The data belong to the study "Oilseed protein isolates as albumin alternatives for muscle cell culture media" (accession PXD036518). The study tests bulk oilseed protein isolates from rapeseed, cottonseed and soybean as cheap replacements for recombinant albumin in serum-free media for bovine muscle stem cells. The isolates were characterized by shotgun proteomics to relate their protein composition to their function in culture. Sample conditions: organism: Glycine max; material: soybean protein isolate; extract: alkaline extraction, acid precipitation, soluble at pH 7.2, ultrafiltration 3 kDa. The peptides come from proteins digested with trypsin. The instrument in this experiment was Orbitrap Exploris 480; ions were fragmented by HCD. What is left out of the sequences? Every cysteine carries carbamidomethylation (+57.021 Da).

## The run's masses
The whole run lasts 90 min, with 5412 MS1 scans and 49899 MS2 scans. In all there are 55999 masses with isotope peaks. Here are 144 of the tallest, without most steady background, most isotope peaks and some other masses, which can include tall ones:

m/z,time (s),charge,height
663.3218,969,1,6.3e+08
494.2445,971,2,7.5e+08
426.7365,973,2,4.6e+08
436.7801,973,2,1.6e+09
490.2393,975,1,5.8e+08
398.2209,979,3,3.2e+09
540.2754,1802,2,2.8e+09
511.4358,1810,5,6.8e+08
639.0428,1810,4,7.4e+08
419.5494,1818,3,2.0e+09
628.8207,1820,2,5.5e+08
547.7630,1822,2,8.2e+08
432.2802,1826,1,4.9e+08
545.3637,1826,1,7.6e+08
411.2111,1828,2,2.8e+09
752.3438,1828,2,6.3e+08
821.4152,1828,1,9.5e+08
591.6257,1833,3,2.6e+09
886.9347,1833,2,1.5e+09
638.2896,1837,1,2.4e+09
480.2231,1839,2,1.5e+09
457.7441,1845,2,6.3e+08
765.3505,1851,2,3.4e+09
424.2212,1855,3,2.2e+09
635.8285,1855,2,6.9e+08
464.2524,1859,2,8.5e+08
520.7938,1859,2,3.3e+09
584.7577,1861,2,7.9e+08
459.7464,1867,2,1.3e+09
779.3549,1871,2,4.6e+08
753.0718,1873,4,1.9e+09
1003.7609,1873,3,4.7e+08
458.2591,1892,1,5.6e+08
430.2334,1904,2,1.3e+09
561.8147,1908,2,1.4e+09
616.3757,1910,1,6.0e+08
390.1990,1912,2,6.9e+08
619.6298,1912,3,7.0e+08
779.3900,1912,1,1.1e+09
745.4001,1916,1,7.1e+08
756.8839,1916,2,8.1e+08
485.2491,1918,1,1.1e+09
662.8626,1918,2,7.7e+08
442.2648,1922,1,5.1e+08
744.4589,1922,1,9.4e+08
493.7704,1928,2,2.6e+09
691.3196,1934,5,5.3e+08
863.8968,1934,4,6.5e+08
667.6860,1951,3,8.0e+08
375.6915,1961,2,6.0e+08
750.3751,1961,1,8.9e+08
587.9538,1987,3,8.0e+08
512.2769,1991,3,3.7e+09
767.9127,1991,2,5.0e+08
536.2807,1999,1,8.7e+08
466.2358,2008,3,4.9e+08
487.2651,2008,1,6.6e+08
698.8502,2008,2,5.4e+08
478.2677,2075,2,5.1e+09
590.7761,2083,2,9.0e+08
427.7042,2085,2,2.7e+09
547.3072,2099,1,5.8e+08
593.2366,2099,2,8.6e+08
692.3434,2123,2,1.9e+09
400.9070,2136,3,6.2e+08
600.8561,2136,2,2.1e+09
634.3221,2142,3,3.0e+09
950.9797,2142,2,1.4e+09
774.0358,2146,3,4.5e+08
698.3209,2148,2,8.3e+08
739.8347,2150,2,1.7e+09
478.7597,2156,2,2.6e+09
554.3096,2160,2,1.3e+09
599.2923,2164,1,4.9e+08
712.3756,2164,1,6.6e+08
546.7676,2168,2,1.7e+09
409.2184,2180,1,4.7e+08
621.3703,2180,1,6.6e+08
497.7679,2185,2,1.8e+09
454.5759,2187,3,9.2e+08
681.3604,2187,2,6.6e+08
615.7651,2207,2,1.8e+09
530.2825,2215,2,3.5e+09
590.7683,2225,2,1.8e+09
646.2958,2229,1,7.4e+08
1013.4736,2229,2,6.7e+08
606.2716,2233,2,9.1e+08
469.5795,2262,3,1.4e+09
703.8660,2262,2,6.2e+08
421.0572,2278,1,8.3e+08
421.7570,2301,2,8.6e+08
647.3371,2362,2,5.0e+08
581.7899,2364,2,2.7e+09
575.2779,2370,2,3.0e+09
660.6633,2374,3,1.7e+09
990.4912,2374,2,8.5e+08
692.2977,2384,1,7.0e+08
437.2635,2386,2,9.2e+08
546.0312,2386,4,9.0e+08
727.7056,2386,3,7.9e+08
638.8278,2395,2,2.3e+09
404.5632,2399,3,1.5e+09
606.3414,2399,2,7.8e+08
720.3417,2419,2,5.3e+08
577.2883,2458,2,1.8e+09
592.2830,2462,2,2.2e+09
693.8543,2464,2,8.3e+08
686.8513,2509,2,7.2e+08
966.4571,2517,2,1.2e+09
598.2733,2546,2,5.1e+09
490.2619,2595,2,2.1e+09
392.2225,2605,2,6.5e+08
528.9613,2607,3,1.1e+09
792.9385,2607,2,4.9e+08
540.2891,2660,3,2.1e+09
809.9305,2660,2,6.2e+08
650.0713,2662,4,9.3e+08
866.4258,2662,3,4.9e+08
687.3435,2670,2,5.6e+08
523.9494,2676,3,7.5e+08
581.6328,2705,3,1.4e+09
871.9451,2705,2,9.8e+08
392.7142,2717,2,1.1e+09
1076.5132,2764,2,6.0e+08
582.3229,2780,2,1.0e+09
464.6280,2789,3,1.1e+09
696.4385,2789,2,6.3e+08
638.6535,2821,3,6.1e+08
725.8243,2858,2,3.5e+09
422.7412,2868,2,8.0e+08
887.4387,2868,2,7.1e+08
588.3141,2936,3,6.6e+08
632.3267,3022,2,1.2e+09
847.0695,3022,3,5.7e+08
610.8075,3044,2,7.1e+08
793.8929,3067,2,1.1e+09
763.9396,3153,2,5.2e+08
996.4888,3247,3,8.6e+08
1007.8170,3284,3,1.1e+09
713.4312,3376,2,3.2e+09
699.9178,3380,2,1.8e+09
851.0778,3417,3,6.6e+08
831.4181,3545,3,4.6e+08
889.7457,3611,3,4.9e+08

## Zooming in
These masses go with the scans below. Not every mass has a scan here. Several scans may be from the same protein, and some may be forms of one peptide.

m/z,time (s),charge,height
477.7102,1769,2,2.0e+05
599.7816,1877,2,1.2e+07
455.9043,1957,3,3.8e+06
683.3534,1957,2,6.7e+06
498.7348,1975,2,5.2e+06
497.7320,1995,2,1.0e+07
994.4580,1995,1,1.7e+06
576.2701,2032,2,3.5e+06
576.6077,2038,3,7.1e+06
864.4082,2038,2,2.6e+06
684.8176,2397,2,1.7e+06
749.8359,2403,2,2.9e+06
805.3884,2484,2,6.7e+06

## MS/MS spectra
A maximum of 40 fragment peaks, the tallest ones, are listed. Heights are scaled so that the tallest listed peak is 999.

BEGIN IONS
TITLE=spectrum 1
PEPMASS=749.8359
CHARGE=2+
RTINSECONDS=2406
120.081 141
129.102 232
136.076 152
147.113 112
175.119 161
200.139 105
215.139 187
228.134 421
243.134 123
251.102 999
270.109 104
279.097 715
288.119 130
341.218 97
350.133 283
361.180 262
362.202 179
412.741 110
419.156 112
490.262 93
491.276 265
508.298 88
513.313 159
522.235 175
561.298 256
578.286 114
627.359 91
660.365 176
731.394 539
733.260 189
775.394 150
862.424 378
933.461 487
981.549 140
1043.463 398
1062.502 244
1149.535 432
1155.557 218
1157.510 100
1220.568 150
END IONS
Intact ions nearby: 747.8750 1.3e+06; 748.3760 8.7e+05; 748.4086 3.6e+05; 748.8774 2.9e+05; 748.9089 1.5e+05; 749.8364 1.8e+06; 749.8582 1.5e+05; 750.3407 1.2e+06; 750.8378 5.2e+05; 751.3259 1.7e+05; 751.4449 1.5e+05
Assignment: DYASEASDVAQNTK 99%
From: 51 kDa seed maturation protein (PGMPM10, Q39801)
What each peak is: 129.10 y1-18 | 136.08 immonium Y | 147.11 y1 | 251.10 a2 | 270.11 int(ASE-18) | 279.10 b2 | 288.12 int(ASE) | 350.13 b3 | 362.20 y3 | 419.16 b4-18 | 490.26 y4 | 561.30 y5 | 660.37 y6 | 775.39 y7 | 862.42 y8 | 933.46 y9 | 1062.50 y10 | 1149.54 y11 | 1220.57 y12

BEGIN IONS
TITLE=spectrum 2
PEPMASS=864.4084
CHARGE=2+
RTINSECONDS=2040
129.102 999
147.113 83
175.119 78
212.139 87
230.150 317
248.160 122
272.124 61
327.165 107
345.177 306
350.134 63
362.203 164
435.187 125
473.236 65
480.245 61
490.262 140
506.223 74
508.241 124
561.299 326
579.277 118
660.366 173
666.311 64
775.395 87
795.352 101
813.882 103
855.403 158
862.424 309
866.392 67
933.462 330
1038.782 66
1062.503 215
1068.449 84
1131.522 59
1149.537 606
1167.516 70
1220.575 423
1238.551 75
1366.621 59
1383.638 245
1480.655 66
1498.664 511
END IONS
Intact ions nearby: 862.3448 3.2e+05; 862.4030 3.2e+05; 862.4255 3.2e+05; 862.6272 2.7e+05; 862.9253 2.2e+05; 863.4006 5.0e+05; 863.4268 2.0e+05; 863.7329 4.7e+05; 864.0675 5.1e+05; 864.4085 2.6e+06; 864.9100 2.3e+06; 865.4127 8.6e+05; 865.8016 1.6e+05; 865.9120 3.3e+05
Compared with scan 1, the neutral mass is about 229.14 Da heavier. The peaks in common include scan 1's y5, y6, y7, y8, y9, y10, y11 and y12. Moved by the same mass: scan 1's b2 to 508.24 (b4 here), b3 to 579.28 (b5 here).
Assignment: TKDYASEASDVAQNTK 99%
From: 51 kDa seed maturation protein (PGMPM10, Q39801)
What each peak is: 129.10 y1-18 | 147.11 y1 | 212.14 b2-18 | 230.15 b2 | 248.16 y2 | 327.17 b3-18 | 345.18 b3 | 350.13 int(DYA) | 362.20 y3 | 473.24 y4-17 | 480.25 a4 | 490.26 y4 | 508.24 b4 | 561.30 y5 | 579.28 b5 | 660.37 y6 | 666.31 b6 | 775.40 y7 | 795.35 b7 | 813.88 y15^2 | 855.40 precursor-18^2 | 862.42 y8 | 866.39 b8 | 933.46 y9 | 1062.50 y10 | 1068.45 b10 | 1131.52 y11-18 | 1149.54 y11 | 1167.52 b11 | 1220.58 y12 | 1238.55 b12 | 1366.62 b13 | 1383.64 y13 | 1480.66 b14 | 1498.66 y14

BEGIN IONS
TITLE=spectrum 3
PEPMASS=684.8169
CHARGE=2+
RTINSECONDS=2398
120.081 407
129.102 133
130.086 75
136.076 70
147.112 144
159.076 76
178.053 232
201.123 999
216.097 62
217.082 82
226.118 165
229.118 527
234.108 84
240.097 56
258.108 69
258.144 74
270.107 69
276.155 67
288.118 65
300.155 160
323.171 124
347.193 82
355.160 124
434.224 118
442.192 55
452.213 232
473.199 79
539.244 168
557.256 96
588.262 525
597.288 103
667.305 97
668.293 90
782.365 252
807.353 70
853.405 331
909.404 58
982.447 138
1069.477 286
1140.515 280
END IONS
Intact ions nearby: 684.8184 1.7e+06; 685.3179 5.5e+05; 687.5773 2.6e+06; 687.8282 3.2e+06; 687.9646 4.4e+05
Assignment: DIASEAGQYSAEK 99%
From: 51 kDa seed maturation protein (PGMPM10, Q39801)
What each peak is: 129.10 y1-18 | 130.09 y1-17 | 136.08 immonium Y | 147.11 y1 | 159.08 int(AS) | 201.12 a2 | 217.08 int(SE) | 229.12 b2 | 240.10 int(EAG-18) | 258.11 int(EAG) | 258.14 y2-18 | 270.11 int(ASE-18) | 276.16 y2 | 288.12 int(ASE) | 300.16 b3 | 347.19 y3 | 434.22 y4 | 597.29 y5 | 782.37 y7 | 853.41 y8 | 982.45 y9 | 1069.48 y10 | 1140.52 y11

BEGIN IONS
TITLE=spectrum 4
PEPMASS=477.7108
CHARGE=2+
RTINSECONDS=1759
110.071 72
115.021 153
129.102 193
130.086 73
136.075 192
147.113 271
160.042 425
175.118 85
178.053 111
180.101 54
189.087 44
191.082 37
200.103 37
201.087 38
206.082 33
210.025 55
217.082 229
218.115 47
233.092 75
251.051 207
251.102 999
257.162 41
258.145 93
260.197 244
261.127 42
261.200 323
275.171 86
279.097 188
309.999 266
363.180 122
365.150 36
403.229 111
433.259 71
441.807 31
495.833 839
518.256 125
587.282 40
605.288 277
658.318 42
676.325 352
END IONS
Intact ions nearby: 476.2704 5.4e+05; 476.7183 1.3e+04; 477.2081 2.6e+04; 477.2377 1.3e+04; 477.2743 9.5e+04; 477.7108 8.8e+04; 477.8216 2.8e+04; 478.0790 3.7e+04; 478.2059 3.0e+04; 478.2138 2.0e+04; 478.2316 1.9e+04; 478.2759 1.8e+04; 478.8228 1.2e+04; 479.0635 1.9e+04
Assignment: DYASDGAQK 99%
From: 51 kDa seed maturation protein (PGMPM10, Q39801)
What each peak is: 129.10 y1-18 | 130.09 y1-17 | 136.08 immonium Y | 147.11 y1 | 200.10 int(AQ) | 251.10 a2 | 257.16 y2-18 | 258.15 y2-17 | 275.17 y2 | 279.10 b2 | 403.23 y4 | 518.26 y5 | 587.28 y6-18 | 605.29 y6 | 658.32 y7-18 | 676.33 y7

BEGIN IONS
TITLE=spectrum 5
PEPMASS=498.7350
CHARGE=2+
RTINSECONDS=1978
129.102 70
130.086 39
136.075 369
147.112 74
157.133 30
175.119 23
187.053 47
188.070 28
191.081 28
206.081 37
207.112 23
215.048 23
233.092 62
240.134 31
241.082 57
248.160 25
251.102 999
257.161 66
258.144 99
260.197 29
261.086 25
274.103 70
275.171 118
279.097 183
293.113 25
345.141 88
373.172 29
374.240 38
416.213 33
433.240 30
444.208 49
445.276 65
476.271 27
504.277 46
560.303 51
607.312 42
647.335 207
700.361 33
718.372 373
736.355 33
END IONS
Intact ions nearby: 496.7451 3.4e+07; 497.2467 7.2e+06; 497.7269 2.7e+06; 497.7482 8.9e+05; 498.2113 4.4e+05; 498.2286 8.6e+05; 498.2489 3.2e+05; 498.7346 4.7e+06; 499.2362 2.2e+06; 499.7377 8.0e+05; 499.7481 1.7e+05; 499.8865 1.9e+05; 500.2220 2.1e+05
Assignment: DYASDAVQK 99%
From: 51 kDa seed maturation protein (PGMPM10, Q39801)
What each peak is: 129.10 y1-18 | 130.09 y1-17 | 136.08 immonium Y | 147.11 y1 | 251.10 a2 | 257.16 y2-18 | 258.14 y2-17 | 261.09 b2-18 | 274.10 int(ASD) | 275.17 y2 | 279.10 b2 | 345.14 int(ASDA) | 373.17 int(SDAV) | 374.24 y3 | 445.28 y4 | 560.30 y5 | 647.34 y6 | 700.36 y7-18 | 718.37 y7

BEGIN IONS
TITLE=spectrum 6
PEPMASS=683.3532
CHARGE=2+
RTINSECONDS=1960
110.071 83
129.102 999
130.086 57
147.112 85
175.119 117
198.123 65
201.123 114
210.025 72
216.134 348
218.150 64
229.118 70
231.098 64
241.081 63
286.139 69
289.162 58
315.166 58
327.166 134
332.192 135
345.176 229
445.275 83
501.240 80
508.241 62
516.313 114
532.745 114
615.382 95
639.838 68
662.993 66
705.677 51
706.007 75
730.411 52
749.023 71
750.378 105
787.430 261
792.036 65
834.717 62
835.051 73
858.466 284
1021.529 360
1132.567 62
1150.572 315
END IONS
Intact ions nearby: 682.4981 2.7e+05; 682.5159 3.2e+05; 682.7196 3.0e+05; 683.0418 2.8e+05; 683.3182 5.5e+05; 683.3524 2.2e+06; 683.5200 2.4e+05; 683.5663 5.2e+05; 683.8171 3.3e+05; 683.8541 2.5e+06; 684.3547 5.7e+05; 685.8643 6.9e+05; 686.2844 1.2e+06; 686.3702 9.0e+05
Assignment: SKEYAGDVALNAK 99%
From: 51 kDa seed maturation protein (PGMPM10, Q39801)
What each peak is: 129.10 y1-18 | 130.09 y1-17 | 147.11 y1 | 198.12 b2-18 | 201.12 y2-17 | 216.13 b2 | 218.15 y2 | 286.14 int(DVA) | 315.17 y3-17 | 327.17 b3-18 | 332.19 y3 | 345.18 b3 | 445.28 y4 | 508.24 b4 | 516.31 y5 | 615.38 y6 | 639.84 y12^2 | 730.41 y7 | 787.43 y8 | 858.47 y9 | 1021.53 y10 | 1132.57 y11-18 | 1150.57 y11

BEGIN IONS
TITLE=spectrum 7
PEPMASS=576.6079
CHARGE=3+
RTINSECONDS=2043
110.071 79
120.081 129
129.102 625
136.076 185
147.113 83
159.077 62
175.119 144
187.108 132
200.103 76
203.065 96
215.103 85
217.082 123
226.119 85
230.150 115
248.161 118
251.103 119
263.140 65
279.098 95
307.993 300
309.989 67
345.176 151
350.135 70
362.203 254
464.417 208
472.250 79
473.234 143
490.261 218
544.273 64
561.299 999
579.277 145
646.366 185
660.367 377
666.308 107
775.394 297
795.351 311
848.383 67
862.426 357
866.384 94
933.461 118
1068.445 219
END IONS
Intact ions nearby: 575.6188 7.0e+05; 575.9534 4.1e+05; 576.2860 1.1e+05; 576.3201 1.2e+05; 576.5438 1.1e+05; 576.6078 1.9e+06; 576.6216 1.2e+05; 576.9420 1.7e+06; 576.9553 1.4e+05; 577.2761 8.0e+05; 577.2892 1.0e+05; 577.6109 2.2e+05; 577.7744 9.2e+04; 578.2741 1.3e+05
The same neutral mass as scan 2, in a different charge state and at about the same time. Shared peaks include scan 2's y2, y3, y4, y5, y6, y7, y8 and y9.
Assignment: TKDYASEASDVAQNTK 99%
From: 51 kDa seed maturation protein (PGMPM10, Q39801)
What each peak is: 129.10 y1-18 | 136.08 immonium Y | 147.11 y1 | 159.08 int(AS) | 187.11 int(DV-28) | 200.10 int(AQ) | 203.07 int(SD) | 215.10 int(DV) | 217.08 int(SE) | 230.15 b2 | 248.16 y2 | 251.10 int(DY-28) | 279.10 int(DY) | 345.18 b3 | 350.14 int(DYA) | 362.20 y3 | 472.25 y4-18 | 473.23 y4-17 | 490.26 y4 | 544.27 y5-17 | 561.30 y5 | 579.28 b5 | 660.37 y6 | 666.31 b6 | 775.39 y7 | 795.35 b7 | 848.38 b8-18 | 862.43 y8 | 866.38 b8 | 933.46 y9 | 1068.45 b10

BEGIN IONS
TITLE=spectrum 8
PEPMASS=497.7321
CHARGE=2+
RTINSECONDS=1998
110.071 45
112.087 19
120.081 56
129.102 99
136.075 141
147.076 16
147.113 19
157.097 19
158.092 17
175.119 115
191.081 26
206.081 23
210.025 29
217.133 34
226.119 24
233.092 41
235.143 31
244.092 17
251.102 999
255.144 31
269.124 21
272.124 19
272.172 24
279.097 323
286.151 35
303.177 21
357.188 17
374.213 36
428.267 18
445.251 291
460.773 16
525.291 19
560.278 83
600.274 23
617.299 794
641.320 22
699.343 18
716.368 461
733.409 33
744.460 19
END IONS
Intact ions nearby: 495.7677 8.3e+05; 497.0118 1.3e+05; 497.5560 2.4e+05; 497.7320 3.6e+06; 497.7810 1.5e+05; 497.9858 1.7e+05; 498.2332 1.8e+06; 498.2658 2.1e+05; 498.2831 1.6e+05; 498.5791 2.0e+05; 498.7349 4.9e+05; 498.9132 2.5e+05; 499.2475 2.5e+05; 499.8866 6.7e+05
Assignment: DYVGDAAQR 99%
From: 51 kDa seed maturation protein (PGMPM10, Q39801)
What each peak is: 112.09 immonium R-17 | 129.10 int(VG-28) | 136.08 immonium Y | 157.10 int(VG) | 158.09 y1-17 | 175.12 y1 | 244.09 int(GDA) | 251.10 a2 | 272.12 int(VGD) | 279.10 b2 | 286.15 y2-17 | 303.18 y2 | 357.19 y3-17 | 374.21 y3 | 445.25 y4 | 560.28 y5 | 600.27 y6-17 | 617.30 y6 | 699.34 y7-17 | 716.37 y7

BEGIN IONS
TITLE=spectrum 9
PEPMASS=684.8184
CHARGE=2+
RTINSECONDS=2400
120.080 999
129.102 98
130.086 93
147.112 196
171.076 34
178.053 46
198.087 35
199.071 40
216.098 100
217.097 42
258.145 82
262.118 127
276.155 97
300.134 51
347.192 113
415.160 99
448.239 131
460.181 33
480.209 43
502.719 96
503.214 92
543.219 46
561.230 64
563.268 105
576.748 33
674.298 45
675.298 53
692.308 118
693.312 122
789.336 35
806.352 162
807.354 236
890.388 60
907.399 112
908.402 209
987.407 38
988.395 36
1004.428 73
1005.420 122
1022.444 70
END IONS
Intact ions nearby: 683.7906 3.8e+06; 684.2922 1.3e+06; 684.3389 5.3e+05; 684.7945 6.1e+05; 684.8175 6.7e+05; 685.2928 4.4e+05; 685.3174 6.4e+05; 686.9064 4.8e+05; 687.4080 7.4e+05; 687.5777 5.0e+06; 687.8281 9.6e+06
The same precursor as scan 3 and at about the same time. Recurring here: scan 3's y1, y2 and y3.
Assignment: DIASEAGQYSAEK 50%; AGSSLSTADQSSEK with an M+1 precursor 5%
The fragments do not clearly separate these candidates.
From: 51 kDa seed maturation protein (PGMPM10, Q39801), if the peptide is right
What each peak is (first sequence): 129.10 y1-18 | 130.09 y1-17 | 147.11 y1 | 258.15 y2-18 | 276.16 y2 | 347.19 y3 | 1004.43 b10-18 | 1005.42 b10-17 | 1022.44 b10

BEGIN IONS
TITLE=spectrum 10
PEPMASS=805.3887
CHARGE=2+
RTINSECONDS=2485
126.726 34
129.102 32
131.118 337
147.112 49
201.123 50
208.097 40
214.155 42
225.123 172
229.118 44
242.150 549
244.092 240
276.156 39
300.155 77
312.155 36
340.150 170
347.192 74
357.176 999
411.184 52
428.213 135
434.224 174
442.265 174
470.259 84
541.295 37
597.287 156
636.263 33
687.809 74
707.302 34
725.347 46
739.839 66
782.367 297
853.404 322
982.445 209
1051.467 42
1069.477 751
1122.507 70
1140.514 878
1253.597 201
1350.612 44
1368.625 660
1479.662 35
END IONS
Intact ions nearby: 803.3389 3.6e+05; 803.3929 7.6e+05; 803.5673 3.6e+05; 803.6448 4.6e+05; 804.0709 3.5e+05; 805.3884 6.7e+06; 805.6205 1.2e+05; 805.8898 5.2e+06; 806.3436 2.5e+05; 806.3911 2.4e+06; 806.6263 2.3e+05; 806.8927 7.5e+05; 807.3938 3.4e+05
Compared with scan 3, this peptide measures about 241.14 Da heavier. The peaks in common include scan 3's y3, y4, y5, y7, y8, y9, y10 and y11. Moved by the same mass: scan 3's b2 to 470.26 (b4 here), b3 to 541.30 (b5 here).
Assignment: LQDIASEAGQYSAEK 99%
From: 51 kDa seed maturation protein (PGMPM10, Q39801)
What each peak is: 129.10 y1-18 | 147.11 y1 | 201.12 int(DI-28) | 214.16 a2 | 225.12 b2-17 | 229.12 int(DI) | 242.15 b2 | 244.09 int(QD) | 276.16 y2 | 300.16 int(DIA) | 340.15 b3-17 | 347.19 y3 | 357.18 b3 | 428.21 int(QDIA) | 434.22 y4 | 442.27 a4 | 470.26 b4 | 541.30 b5 | 597.29 y5 | 725.35 y6 | 739.84 y14-18^2 | 782.37 y7 | 853.40 y8 | 982.45 y9 | 1051.47 y10-18 | 1069.48 y10 | 1122.51 y11-18 | 1140.51 y11 | 1253.60 y12 | 1350.61 y13-18 | 1368.63 y13 | 1479.66 y14-17

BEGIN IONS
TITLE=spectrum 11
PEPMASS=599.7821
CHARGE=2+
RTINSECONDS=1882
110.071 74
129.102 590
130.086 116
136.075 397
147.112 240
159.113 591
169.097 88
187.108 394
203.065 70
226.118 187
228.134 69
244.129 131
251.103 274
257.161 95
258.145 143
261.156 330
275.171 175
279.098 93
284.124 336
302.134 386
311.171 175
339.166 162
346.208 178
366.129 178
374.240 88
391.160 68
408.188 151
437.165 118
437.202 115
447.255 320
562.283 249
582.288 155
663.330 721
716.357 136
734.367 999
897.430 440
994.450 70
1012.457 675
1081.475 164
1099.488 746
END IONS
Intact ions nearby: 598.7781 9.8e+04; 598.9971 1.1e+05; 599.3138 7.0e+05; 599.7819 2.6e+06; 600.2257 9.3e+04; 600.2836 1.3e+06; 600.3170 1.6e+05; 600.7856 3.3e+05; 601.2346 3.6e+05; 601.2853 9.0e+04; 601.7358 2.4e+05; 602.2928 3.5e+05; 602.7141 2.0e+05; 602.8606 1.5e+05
Assignment: VSDYATDTAQK 99%
From: 51 kDa seed maturation protein (PGMPM10, Q39801)
What each peak is: 129.10 y1-18 | 130.09 y1-17 | 136.08 immonium Y | 147.11 y1 | 159.11 a2 | 169.10 b2-18 | 187.11 b2 | 203.07 int(SD) | 251.10 int(DY-28) | 257.16 y2-18 | 258.15 y2-17 | 275.17 y2 | 279.10 int(DY) | 284.12 b3-18 | 302.13 b3 | 346.21 y3 | 366.13 int(SDY) | 437.17 int(SDYA) | 447.26 y4 | 562.28 y5 | 663.33 y6 | 716.36 y7-18 | 734.37 y7 | 897.43 y8 | 994.45 y9-18 | 1012.46 y9 | 1081.48 y10-18 | 1099.49 y10

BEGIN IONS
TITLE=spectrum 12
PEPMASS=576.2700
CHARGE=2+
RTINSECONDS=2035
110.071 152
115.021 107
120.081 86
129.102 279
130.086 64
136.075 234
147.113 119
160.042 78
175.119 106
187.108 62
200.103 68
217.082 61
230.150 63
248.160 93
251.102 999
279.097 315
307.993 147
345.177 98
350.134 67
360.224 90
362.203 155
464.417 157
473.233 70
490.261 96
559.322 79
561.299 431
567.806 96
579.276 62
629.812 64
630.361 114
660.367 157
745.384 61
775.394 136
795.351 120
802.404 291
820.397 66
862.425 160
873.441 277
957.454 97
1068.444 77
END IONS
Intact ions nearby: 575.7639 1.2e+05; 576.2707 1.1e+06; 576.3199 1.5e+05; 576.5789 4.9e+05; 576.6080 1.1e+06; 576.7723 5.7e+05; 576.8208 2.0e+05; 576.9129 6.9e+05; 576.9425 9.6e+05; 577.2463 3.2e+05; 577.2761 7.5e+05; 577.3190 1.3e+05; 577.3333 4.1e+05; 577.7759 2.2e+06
Assignment: DYAGDAAQNVK 99%
From: 51 kDa seed maturation protein (PGMPM10, Q39801)
What each peak is: 129.10 y1-18 | 130.09 y1-17 | 136.08 immonium Y | 147.11 y1 | 200.10 int(AQ) | 251.10 a2 | 279.10 b2 | 350.13 b3 | 360.22 y3 | 559.32 y5 | 630.36 y6 | 745.38 y7 | 802.40 y8 | 873.44 y9
Looks chimeric with: TKDYASEASDVAQNTK, 3+, precursor 576.61. Ions: 230.15 b2 | 248.16 y2 | 345.18 b3 | 362.20 y3 | 490.26 y4 | 561.30 y5 | 579.28 b5 | 660.37 y6 | 775.39 y7 | 795.35 b7 | 862.43 y8 | 1068.44 b10

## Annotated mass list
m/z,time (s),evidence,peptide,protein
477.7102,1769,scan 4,DYASDGAQK,PGMPM10
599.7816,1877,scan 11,VSDYATDTAQK,PGMPM10
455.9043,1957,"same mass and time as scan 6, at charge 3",SKEYAGDVALNAK,PGMPM10
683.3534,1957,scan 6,SKEYAGDVALNAK,PGMPM10
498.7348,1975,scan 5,DYASDAVQK,PGMPM10
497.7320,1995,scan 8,DYVGDAAQR,PGMPM10
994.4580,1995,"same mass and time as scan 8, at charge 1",DYVGDAAQR,PGMPM10
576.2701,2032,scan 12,DYAGDAAQNVK,PGMPM10
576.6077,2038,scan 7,TKDYASEASDVAQNTK,PGMPM10
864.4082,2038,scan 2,TKDYASEASDVAQNTK,PGMPM10
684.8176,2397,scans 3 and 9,DIASEAGQYSAEK,PGMPM10
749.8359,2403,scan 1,DYASEASDVAQNTK,PGMPM10
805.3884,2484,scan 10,LQDIASEAGQYSAEK,PGMPM10

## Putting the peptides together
- Scans 1, 2, 3, 4, 5, 6, 7, 8, 10, 11 and 12: 10 peptides of 51 kDa seed maturation protein (PGMPM10, Q39801). These scans cover residues 94-104, 223-238, 280-301, 309-328, 356-364 and 420-434 of its 473 residues. Scan 9 may belong here too.